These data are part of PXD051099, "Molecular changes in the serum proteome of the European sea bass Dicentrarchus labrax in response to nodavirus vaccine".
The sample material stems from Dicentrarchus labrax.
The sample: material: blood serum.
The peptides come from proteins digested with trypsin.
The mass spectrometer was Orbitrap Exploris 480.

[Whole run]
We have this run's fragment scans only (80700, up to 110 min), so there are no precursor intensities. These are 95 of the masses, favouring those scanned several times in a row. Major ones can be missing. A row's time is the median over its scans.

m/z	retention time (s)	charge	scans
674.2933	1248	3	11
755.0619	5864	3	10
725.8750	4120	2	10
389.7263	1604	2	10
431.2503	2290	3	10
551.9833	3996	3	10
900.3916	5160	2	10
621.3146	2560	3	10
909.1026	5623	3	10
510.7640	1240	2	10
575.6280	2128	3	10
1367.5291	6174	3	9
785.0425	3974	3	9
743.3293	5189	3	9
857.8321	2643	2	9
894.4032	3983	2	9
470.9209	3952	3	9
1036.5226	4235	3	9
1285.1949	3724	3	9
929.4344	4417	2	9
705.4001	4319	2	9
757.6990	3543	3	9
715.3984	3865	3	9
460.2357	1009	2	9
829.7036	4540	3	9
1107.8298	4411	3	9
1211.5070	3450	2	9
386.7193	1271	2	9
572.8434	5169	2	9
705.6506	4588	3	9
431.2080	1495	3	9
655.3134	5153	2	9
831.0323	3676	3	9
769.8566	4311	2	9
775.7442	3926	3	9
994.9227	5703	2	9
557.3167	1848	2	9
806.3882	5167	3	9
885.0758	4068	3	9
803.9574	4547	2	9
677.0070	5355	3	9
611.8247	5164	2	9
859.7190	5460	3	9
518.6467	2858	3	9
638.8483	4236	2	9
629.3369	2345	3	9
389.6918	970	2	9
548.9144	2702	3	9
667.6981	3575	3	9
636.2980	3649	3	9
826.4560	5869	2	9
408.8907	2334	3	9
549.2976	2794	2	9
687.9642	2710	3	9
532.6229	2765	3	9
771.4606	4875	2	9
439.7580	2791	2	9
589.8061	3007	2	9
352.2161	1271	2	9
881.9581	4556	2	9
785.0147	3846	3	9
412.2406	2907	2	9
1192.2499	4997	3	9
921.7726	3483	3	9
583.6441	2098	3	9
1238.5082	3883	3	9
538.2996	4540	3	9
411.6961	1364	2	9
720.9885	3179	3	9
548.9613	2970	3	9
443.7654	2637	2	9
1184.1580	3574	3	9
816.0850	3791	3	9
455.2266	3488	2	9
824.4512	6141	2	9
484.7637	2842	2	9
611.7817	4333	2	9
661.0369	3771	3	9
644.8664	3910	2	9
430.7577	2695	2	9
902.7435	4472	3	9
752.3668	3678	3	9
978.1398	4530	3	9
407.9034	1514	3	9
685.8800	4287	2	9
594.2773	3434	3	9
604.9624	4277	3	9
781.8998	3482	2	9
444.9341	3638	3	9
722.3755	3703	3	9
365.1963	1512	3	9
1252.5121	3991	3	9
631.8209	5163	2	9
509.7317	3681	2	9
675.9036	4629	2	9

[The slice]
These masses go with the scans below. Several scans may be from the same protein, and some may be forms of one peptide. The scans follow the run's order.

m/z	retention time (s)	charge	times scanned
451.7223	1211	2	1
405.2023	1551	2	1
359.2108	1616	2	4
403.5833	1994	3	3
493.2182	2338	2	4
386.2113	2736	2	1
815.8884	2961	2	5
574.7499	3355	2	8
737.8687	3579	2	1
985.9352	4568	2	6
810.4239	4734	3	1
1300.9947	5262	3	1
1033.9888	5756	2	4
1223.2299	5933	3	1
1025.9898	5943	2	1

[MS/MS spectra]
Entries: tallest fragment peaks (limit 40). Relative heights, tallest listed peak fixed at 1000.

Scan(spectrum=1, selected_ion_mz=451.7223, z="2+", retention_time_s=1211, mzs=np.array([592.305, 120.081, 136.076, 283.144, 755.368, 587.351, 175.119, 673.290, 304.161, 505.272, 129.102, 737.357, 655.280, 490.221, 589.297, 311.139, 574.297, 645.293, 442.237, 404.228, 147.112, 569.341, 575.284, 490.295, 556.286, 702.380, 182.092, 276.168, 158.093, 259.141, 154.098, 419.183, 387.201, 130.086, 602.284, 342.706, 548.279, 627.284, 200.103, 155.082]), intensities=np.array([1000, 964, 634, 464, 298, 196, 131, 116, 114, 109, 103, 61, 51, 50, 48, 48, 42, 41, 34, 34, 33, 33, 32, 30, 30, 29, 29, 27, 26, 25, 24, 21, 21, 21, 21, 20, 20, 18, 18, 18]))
Proposed peptides:
- FYSTQTR (near certain, 99%)
From: Pentraxin family member (LOC127373085, A0A8C4HUZ1)
Ion assignments:
- 592.305: y5+
- 120.081: F immonium
- 136.076: Y immonium
- 283.144: a2+
- 755.368: y6+
- 175.119: y1+
- 505.272: y4+
- 737.357: y6-H2O+
- 311.139: b2+
- 574.297: y5-H2O+
- 404.228: y3+
- 575.284: y5-NH3+
- 276.168: y2+
- 158.093: y1-NH3+
- 259.141: y2-NH3+
- 387.201: y3-NH3+
- 627.284: b5+

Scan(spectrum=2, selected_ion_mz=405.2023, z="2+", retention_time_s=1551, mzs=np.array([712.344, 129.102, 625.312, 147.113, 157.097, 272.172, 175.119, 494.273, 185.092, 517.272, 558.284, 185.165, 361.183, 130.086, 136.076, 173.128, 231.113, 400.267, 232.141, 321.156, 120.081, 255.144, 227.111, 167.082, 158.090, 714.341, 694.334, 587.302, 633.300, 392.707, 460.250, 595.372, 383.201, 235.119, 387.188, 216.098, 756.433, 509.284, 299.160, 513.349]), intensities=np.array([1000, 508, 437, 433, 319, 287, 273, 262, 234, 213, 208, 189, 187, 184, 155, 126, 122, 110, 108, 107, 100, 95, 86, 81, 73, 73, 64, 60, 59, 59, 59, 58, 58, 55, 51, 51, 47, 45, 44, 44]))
Proposed peptides:
- PSMGVYR (near certain, 98%)
From: Pentraxin family member (LOC127373085, A0A8C4HUZ1)
Ion assignments:
- 712.344: y6+
- 625.312: y5+
- 157.097: a2+
- 175.119: y1+
- 494.273: y4+
- 185.092: b2+
- 136.076: Y immonium
- 321.156: y2-NH3+
- 167.082: b2-H2O+
- 158.090: y1-NH3+
- 694.334: y6-H2O+

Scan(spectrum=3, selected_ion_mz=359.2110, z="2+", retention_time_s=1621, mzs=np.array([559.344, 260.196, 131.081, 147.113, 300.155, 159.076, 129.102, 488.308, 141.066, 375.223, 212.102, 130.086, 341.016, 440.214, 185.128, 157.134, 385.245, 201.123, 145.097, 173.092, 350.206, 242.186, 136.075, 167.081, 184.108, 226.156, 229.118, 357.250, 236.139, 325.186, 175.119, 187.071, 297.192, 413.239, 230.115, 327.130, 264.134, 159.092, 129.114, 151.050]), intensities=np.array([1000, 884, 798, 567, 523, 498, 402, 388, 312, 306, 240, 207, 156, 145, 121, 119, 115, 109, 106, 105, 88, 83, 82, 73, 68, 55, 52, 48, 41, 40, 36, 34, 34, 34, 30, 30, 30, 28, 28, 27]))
Proposed peptides:
- GTALDIK (very likely, 95%)
From: Pentraxin family member (LOC127373085, A0A8C4HUZ1)
Ion assignments:
- 559.344: y5+
- 260.196: y2+
- 131.081: a2+
- 147.113: y1+
- 300.155: int ALD
- 159.076: b2+
- 129.102: y1-H2O+
- 488.308: y4+
- 141.066: b2-H2O+
- 375.223: y3+
- 212.102: b3-H2O+
- 130.086: y1-NH3+
- 440.214: b5-H2O+
- 185.128: int AL
- 157.134: int AL-CO
- 201.123: int LD-CO
- 145.097: int TA-CO
- 173.092: int TA
- 350.206: precursor-H2O++
- 242.186: y2-H2O+
- 229.118: int LD
- 325.186: b4-H2O+
- 413.239: int ALDI
- 230.115: b3+

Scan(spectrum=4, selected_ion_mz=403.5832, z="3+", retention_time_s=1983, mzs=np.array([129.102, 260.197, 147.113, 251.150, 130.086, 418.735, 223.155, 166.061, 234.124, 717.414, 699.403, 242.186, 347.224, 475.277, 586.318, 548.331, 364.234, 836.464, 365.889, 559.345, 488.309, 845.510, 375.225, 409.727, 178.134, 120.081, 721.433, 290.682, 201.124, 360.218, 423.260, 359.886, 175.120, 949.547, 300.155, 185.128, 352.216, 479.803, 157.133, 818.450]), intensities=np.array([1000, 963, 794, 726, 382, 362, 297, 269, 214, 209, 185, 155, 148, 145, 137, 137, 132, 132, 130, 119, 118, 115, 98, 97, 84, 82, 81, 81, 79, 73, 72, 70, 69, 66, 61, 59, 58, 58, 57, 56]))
Compared with scan 3, this peptide measures about 491.32 Da heavier. Recurring here: that scan's y1+, y2+, y3+, y4+ and y5+. Moved by the same mass: scan 3's b3+ to 721.433 (b7+ here).
Proposed peptides:
- LHIKGTALDIK (near certain, 99%)
From: Pentraxin family member (LOC127373085, A0A8C4HUZ1)
Ion assignments:
- 129.102: y1-H2O+
- 260.197: y2+
- 147.113: y1+
- 251.150: b2+
- 130.086: y1-NH3+
- 223.155: a2+
- 717.414: y7+
- 699.403: y7-H2O+
- 242.186: y2-H2O+
- 475.277: b9++
- 548.331: y10++
- 364.234: b3+
- 365.889: y10+++
- 559.345: y5+
- 488.309: y4+
- 845.510: y8+
- 375.225: y3+
- 721.433: b7+
- 423.260: y8++
- 949.547: b9+
- 300.155: int ALD
- 185.128: int AL
- 352.216: b7-H2O++
- 479.803: y9++
- 157.133: int AL-CO

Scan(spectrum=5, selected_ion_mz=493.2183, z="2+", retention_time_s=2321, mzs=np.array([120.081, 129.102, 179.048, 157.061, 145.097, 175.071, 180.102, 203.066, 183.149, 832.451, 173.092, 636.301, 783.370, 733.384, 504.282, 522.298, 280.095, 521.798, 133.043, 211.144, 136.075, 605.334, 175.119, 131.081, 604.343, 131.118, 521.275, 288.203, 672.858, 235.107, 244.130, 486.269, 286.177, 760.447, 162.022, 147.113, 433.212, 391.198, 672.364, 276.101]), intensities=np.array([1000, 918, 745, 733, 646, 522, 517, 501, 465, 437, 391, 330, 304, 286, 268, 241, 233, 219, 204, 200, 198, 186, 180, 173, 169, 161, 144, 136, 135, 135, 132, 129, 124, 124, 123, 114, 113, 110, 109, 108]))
Proposed peptides:
- SDFDKLTC(+57.02) (near certain, 99%)
From: Pentraxin family member (LOC127373085, A0A8C4HUZ1)
Ion assignments:
- 120.081: F immonium
- 179.048: y1+
- 175.071: a2+
- 203.066: b2+
- 636.301: y5+
- 783.370: y6+
- 504.282: int FDKL
- 280.095: y2+
- 133.043: C(cam) immonium
- 521.275: y4+
- 391.198: int FDK

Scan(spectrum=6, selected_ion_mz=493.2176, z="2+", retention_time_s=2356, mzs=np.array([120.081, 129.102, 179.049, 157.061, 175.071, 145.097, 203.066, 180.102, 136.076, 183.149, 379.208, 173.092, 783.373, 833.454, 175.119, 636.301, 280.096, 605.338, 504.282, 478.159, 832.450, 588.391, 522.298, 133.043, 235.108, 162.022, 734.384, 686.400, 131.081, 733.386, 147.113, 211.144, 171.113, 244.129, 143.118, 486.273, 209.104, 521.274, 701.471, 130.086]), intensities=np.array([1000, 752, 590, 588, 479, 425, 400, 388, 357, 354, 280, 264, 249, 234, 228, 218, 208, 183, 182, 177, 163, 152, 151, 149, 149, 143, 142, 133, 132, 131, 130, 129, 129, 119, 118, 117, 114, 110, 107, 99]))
Same precursor as scan 5. Shared peaks include scan 5's b2+, y1+, y2+, y4+, y5+ and y6+.
Proposed peptides:
- SDFDKLTC(+57.02) (near certain, 99%)
From: Pentraxin family member (LOC127373085, A0A8C4HUZ1)
Ion assignments:
- 120.081: F immonium
- 179.049: y1+
- 175.071: a2+
- 203.066: b2+
- 783.373: y6+
- 636.301: y5+
- 280.096: y2+
- 504.282: int FDKL
- 133.043: C(cam) immonium
- 521.274: y4+

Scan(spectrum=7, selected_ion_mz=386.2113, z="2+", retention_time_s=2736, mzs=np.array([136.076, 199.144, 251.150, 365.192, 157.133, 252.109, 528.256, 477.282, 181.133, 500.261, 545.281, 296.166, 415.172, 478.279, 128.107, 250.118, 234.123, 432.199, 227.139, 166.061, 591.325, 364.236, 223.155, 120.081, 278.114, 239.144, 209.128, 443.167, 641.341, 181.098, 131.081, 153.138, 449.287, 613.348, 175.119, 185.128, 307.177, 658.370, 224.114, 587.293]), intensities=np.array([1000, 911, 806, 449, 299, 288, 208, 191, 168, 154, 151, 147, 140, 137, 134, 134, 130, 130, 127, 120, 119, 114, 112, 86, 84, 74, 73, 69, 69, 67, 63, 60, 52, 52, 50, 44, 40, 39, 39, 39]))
Proposed peptides:
- LAIHNFG (toss-up, 60%)
From: Nuclear transport factor 2 (nutf2, A0A8C4DJH8), if the peptide is right
Ion assignments:
- 157.133: a2+
- 120.081: F immonium
- 185.128: b2+
- 587.293: y5+

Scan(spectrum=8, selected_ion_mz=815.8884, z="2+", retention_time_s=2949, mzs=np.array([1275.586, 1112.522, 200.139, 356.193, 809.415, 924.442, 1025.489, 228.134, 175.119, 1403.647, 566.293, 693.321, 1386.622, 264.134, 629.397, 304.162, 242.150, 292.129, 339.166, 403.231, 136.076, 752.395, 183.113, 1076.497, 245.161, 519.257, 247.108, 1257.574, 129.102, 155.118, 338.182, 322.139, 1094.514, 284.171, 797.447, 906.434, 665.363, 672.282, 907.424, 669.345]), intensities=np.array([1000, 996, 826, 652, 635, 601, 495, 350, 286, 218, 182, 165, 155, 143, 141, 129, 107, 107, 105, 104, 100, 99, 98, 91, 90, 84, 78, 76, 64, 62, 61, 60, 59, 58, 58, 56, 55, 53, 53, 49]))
Proposed peptides:
- NLQYSTN(+0.98)GSVYVER (near certain, 99%)
From: Pentraxin family member (LOC127373085, A0A8C4HUZ1)
Ion assignments:
- 1275.586: y11+
- 1112.522: y10+
- 200.139: a2+
- 356.193: b3+
- 809.415: y7+
- 924.442: y8+
- 1025.489: y9+
- 228.134: b2+
- 175.119: y1+
- 1403.647: y12+
- 566.293: y4+
- 693.321: y12-H2O++
- 1386.622: y12-NH3+
- 264.134: int QY-CO
- 304.162: y2+
- 242.150: int LQ
- 292.129: int QY
- 339.166: b3-NH3+
- 403.231: y3+
- 136.076: Y immonium
- 752.395: y6+
- 519.257: b4+
- 1257.574: y11-H2O+
- 338.182: b3-H2O+
- 1094.514: y10-H2O+
- 906.434: y8-H2O+
- 665.363: y5+
- 907.424: y8-NH3+

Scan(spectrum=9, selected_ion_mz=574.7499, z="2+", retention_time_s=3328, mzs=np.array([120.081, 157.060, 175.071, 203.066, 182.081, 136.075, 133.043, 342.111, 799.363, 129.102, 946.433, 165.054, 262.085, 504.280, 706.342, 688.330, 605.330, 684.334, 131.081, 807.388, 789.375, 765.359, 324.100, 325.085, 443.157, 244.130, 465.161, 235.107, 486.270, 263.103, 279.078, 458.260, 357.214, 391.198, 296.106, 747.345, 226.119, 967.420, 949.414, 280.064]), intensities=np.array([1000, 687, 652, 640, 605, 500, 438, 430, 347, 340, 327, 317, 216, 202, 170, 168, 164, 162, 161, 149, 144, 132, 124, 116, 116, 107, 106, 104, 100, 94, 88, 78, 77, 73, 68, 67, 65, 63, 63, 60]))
Against scan 5, this peptide measures about 163.06 Da heavier. Shared peaks include scan 5's b2+. Shifted by that mass: scan 5's y1+ to 342.111 (y2+ here), y2+ to 443.157 (y3+ here), y4+ to 684.334 (y5+ here), y5+ to 799.363 (y6+ here), y6+ to 946.433 (y7+ here).
Proposed peptides:
- SDFDKLTC(+57.02)Y (near certain, 99%)
From: Pentraxin family member (LOC127373085, A0A8C4HUZ1)
Ion assignments:
- 120.081: F immonium
- 175.071: a2+
- 203.066: b2+
- 182.081: y1+
- 136.075: Y immonium
- 133.043: C(cam) immonium
- 342.111: y2+
- 799.363: y6+
- 946.433: y7+
- 262.085: int TC(+57.02)
- 504.280: int FDKL
- 706.342: b6+
- 688.330: b6-H2O+
- 684.334: y5+
- 807.388: b7+
- 789.375: b7-H2O+
- 324.100: y2-H2O+
- 443.157: y3+
- 244.130: int DK
- 465.161: b4+
- 235.107: int DF-CO
- 263.103: int DF
- 458.260: int DKLT
- 357.214: int DKL
- 391.198: int FDK
- 967.420: b8+
- 949.414: b8-H2O+

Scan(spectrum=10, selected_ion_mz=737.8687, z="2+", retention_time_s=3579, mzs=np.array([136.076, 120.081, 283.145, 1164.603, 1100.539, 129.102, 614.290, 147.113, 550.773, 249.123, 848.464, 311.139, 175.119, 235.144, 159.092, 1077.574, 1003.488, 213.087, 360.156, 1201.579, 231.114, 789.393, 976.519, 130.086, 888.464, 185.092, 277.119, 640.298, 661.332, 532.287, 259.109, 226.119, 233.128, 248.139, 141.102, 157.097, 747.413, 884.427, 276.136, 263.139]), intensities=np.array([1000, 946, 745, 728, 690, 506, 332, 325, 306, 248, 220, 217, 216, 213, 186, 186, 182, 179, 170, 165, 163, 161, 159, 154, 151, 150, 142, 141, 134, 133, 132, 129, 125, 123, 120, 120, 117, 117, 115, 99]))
Relative to scan 1, this peptide measures about 572.29 Da heavier. The peaks in common include that scan's b2+. Shifted by that mass: that scan's y1+ to 747.413 (y6+ here), y2+ to 848.464 (y7+ here), y3+ to 976.519 (y8+ here), y4+ to 1077.574 (y9+ here), y5+ to 1164.603 (y10+ here).
Proposed peptides:
- FYSTQTRPQSLF (near certain, 99%)
From: Pentraxin family member (LOC127373085, A0A8C4HUZ1)
Ion assignments:
- 136.076: Y immonium
- 120.081: F immonium
- 283.145: a2+
- 1164.603: y10+
- 848.464: y7+
- 311.139: b2+
- 1077.574: y9+
- 976.519: y8+
- 226.119: int PQ
- 747.413: y6+
- 884.427: b7+

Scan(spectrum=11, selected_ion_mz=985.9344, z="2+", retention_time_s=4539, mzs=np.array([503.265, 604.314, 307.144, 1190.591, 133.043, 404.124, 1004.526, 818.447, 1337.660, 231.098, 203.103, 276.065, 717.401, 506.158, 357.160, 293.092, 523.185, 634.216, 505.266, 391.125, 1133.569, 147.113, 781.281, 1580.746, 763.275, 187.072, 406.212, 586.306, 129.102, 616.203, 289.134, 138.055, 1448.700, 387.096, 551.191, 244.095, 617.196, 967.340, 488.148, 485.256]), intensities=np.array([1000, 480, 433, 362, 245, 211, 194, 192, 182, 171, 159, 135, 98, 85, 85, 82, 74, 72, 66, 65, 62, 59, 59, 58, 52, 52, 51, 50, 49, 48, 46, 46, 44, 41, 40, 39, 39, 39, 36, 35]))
Proposed peptides:
- DQM(+15.99)FVEEEEEEERKK (toss-up, 55%)
From: Partner and localiser of BRCA2 WD40 domain-containing protein (palb2, A0A8C4HXA9), if the peptide is right
Ion assignments:
- 818.447: y6+
- 391.125: b3+
- 147.113: y1+
- 1580.746: y12+
- 129.102: y1-H2O+
- 244.095: b2+

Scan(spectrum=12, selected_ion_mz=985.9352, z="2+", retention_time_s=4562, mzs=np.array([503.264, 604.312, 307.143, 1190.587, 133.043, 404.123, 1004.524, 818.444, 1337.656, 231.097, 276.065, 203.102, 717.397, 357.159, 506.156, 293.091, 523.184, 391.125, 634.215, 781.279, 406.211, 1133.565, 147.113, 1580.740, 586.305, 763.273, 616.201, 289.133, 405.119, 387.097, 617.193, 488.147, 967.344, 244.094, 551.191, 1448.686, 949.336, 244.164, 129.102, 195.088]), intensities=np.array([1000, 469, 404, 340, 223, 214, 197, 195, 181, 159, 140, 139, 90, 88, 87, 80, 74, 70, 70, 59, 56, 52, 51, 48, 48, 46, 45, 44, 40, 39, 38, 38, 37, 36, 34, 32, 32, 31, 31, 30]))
Proposed peptides:
- DQM(+15.99)FVEEEEEEERKK (likely, 65%)
From: Partner and localiser of BRCA2 WD40 domain-containing protein (palb2, A0A8C4HXA9), if the peptide is right
Ion assignments:
- 818.444: y6+
- 391.125: b3+
- 147.113: y1+
- 1580.740: y12+
- 244.094: b2+
- 129.102: y1-H2O+

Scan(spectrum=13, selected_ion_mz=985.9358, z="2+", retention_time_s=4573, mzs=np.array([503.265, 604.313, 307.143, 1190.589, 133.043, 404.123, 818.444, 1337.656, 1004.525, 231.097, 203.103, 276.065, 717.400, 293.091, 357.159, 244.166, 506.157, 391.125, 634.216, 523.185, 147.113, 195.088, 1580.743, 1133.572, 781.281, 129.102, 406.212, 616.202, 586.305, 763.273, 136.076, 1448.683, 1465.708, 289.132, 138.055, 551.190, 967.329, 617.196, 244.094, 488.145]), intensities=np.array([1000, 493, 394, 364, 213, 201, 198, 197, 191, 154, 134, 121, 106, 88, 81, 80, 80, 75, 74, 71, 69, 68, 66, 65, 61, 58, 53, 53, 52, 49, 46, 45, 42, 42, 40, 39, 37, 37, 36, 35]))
Proposed peptides:
- DQM(+15.99)FVEEEEEEERKK (likely, 65%)
From: Partner and localiser of BRCA2 WD40 domain-containing protein (palb2, A0A8C4HXA9), if the peptide is right
Ion assignments:
- 818.444: y6+
- 391.125: b3+
- 147.113: y1+
- 1580.743: y12+
- 129.102: y1-H2O+
- 244.094: b2+

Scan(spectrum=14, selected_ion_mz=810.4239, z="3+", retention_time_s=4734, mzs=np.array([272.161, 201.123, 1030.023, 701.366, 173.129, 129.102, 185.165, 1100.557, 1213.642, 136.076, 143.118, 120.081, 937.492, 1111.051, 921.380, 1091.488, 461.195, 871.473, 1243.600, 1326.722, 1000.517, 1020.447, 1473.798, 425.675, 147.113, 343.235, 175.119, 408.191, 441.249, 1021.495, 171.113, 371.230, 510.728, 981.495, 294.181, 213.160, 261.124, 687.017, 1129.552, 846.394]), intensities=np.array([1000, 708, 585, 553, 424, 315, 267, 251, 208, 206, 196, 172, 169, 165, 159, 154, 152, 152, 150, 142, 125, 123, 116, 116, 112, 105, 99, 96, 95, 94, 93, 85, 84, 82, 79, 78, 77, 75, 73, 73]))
Proposed peptides:
- SLAVPSESNAFLLYKPSMGVYR (very likely, 90%)
From: Pentraxin family member (LOC127373085, A0A8C4HUZ1)
Ion assignments:
- 272.161: b3+
- 201.123: b2+
- 1030.023: y18++
- 173.129: a2+
- 1100.557: y9+
- 1213.642: y10+
- 136.076: Y immonium
- 143.118: int AV-CO
- 120.081: F immonium
- 937.492: y8+
- 1326.722: y11+
- 1473.798: y12+
- 343.235: a4+
- 175.119: y1+
- 171.113: int AV
- 371.230: b4+
- 981.495: y17++

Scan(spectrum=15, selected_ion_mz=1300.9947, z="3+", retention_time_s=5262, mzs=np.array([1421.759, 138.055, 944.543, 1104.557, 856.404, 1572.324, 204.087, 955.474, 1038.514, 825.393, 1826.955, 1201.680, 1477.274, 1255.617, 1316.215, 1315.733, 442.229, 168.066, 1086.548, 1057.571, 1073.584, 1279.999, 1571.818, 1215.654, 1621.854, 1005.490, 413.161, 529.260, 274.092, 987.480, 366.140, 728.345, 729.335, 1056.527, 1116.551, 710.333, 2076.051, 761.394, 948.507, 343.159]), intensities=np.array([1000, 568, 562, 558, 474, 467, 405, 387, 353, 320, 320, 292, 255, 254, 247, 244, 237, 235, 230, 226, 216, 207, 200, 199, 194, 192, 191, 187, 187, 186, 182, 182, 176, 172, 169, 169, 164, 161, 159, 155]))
Proposed peptides:
- FYSTQTRPQSLFSLAVPSESNAFLLYKPSM(+15.99)GVYR (toss-up, 60%)
From: Pentraxin family member (LOC127373085, A0A8C4HUZ1), if the peptide is right
Ion assignments:
- 825.393: y7+
- 1826.955: b16+
- 1621.854: b29-H2O++
- 728.345: y6+
- 1116.551: y9+
- 710.333: y6-H2O+
- 761.394: y7-CH4SO+

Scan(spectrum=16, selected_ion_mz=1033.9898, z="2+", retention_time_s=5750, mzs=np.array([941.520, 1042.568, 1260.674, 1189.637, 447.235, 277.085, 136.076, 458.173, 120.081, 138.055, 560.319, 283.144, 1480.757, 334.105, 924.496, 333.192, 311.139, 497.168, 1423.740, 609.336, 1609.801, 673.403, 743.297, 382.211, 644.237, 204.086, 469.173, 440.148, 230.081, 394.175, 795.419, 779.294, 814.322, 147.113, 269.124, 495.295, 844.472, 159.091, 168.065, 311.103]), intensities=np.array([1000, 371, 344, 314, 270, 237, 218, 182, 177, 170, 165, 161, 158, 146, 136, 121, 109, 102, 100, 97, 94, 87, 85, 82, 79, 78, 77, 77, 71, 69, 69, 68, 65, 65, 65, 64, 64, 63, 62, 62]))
Proposed peptides:
- FYM(+15.99)EGYAFTPGNLLNWK (near certain, 99%)
From: Pentraxin family member (LOC127373085, A0A8C4HUZ1)
Ion assignments:
- 941.520: y8+
- 1042.568: y9+
- 1260.674: y11+
- 1189.637: y10+
- 447.235: y3+
- 277.085: int M(+15.99)E
- 136.076: Y immonium
- 458.173: b3+
- 120.081: F immonium
- 560.319: y4+
- 283.144: a2+
- 1480.757: y13+
- 334.105: int M(+15.99)EG
- 924.496: y8-NH3+
- 333.192: y2+
- 311.139: b2+
- 497.168: int YM(+15.99)EG
- 1423.740: y12+
- 609.336: int PGNLLN
- 1609.801: y14+
- 673.403: y5+
- 382.211: int PGNL
- 644.237: b5+
- 440.148: int YM(+15.99)E
- 394.175: b3-CH4SO+
- 147.113: y1+
- 269.124: int PGN
- 495.295: int PGNLL
- 844.472: y7+
- 159.091: W immonium
- 311.103: int YM(+15.99)

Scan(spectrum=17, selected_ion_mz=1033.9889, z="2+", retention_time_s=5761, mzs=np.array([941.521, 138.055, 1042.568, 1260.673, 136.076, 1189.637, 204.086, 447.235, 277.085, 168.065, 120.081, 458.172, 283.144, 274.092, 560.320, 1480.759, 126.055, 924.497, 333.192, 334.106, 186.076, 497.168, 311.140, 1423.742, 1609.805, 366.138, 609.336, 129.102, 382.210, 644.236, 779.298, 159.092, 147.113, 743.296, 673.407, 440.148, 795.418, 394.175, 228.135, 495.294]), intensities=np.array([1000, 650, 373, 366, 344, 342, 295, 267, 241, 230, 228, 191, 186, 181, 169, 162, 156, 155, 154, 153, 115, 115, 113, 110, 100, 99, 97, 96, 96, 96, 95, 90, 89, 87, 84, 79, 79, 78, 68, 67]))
The same precursor as scan 16 and at about the same time. The peaks in common include that scan's y5+, y8+, y9+, y10+, y11+, y12+, y13+ and y14+.
Proposed peptides:
- FYM(+15.99)EGYAFTPGNLLNWK (near certain, 99%)
From: Pentraxin family member (LOC127373085, A0A8C4HUZ1)
Ion assignments:
- 941.521: y8+
- 1042.568: y9+
- 1260.673: y11+
- 136.076: Y immonium
- 1189.637: y10+
- 447.235: y3+
- 277.085: int M(+15.99)E
- 120.081: F immonium
- 458.172: b3+
- 283.144: a2+
- 560.320: y4+
- 1480.759: y13+
- 924.497: y8-NH3+
- 333.192: y2+
- 334.106: int M(+15.99)EG
- 497.168: int YM(+15.99)EG
- 311.140: b2+
- 1423.742: y12+
- 1609.805: y14+
- 609.336: int PGNLLN
- 129.102: y1-H2O+
- 382.210: int PGNL
- 644.236: b5+
- 159.092: W immonium
- 147.113: y1+
- 673.407: y5+
- 440.148: int YM(+15.99)E
- 394.175: b3-CH4SO+
- 228.135: int NL
- 495.294: int PGNLL

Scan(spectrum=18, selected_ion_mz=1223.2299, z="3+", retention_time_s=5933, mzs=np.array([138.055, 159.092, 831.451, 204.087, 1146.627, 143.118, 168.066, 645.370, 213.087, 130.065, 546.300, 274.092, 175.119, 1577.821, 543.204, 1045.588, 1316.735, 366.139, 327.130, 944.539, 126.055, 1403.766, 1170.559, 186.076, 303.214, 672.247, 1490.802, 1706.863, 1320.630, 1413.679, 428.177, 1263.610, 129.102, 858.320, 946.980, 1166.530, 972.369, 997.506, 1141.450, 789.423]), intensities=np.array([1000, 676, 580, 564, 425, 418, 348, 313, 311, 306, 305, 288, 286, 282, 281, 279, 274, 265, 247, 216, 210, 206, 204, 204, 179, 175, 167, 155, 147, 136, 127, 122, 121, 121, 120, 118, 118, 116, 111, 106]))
Proposed peptides:
- GLPDNTDEWNSVC(+57.02)WTWESSSGLTTLWVNEKR (near certain, 99%)
From: Pentraxin family member (LOC127373085, A0A8C4HUZ1)
Ion assignments:
- 159.092: W immonium
- 831.451: y6+
- 1146.627: y9+
- 143.118: a2+
- 645.370: y5+
- 213.087: int PD
- 546.300: y4+
- 175.119: y1+
- 1577.821: y14+
- 543.204: int PDNTD
- 1045.588: y8+
- 1316.735: y11+
- 327.130: int PDN
- 944.539: y7+
- 1403.766: y12+
- 1170.559: y19++
- 303.214: y2+
- 672.247: int PDNTDE
- 1490.802: y13+
- 1706.863: y15+
- 1320.630: y22++
- 1413.679: y23++
- 428.177: int PDNT
- 1263.610: y21++
- 946.980: y16++
- 1166.530: y29+++
- 997.506: y17++
- 789.423: y14++

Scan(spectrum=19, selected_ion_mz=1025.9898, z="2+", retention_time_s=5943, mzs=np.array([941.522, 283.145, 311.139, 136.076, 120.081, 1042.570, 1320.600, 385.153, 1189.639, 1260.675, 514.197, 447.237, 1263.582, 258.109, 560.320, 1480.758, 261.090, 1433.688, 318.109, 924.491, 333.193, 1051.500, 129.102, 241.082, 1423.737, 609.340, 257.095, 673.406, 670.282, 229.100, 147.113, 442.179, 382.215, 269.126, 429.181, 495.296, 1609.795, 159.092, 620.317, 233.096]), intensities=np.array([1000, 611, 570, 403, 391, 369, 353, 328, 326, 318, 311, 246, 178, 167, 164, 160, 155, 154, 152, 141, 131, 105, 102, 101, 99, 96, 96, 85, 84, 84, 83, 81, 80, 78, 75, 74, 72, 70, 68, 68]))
Against scan 17, the neutral mass is about 16.00 Da lighter. The peaks in common include that scan's y5+, y8+, y9+, y10+, y11+, y12+, y13+ and y14+. Shifted by that mass: scan 17's b3+ to 442.179.
Proposed peptides:
- FYMEGYAFTPGNLLNWK (near certain, 99%)
From: Pentraxin family member (LOC127373085, A0A8C4HUZ1)
Ion assignments:
- 941.522: y8+
- 283.145: a2+
- 311.139: b2+
- 136.076: Y immonium
- 120.081: F immonium
- 1042.570: y9+
- 1189.639: y10+
- 1260.675: y11+
- 447.237: y3+
- 560.320: y4+
- 1480.758: y13+
- 261.090: int ME
- 924.491: y8-NH3+
- 333.193: y2+
- 129.102: y1-H2O+
- 1423.737: y12+
- 609.340: int PGNLLN
- 673.406: y5+
- 147.113: y1+
- 442.179: b3+
- 269.126: int PGN
- 495.296: int PGNLL
- 1609.795: y14+
- 159.092: W immonium
- 233.096: int ME-CO

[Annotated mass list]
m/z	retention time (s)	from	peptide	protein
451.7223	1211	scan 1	FYSTQTR	Pentraxin family member (A0A8C4HUZ1)
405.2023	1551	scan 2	PSMGVYR	Pentraxin family member (A0A8C4HUZ1)
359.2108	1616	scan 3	GTALDIK	Pentraxin family member (A0A8C4HUZ1)
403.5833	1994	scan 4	LHIKGTALDIK	Pentraxin family member (A0A8C4HUZ1)
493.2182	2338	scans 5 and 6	SDFDKLTC(+57.02)	Pentraxin family member (A0A8C4HUZ1)
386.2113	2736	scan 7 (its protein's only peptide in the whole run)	LAIHNFG (uncertain)	nutf2, if the peptide is right (rests on one peptide)
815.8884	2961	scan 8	NLQYSTN(+0.98)GSVYVER	Pentraxin family member (A0A8C4HUZ1)
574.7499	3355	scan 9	SDFDKLTC(+57.02)Y	Pentraxin family member (A0A8C4HUZ1)
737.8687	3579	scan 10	FYSTQTRPQSLF	Pentraxin family member (A0A8C4HUZ1)
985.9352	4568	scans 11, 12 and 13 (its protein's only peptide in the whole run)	DQM(+15.99)FVEEEEEEERKK (uncertain)	palb2, if the peptide is right (rests on one peptide)
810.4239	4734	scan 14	SLAVPSESNAFLLYKPSMGVYR	Pentraxin family member (A0A8C4HUZ1)
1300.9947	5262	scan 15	FYSTQTRPQSLFSLAVPSESNAFLLYKPSM(+15.99)GVYR (uncertain)	Pentraxin family member (A0A8C4HUZ1), if the peptide is right
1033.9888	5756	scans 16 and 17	FYM(+15.99)EGYAFTPGNLLNWK	Pentraxin family member (A0A8C4HUZ1)
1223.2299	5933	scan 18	GLPDNTDEWNSVC(+57.02)WTWESSSGLTTLWVNEKR	Pentraxin family member (A0A8C4HUZ1)
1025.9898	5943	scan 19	FYMEGYAFTPGNLLNWK	Pentraxin family member (A0A8C4HUZ1)

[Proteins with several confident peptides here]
- Scans 1, 2, 3, 4, 5, 6, 8, 9, 10, 14, 16, 17, 18 and 19: 11 peptides of Pentraxin family member (LOC127373085, A0A8C4HUZ1). These scans cover residues 56-131 and 189-228 of its 228 residues. Scan 15 may belong here too.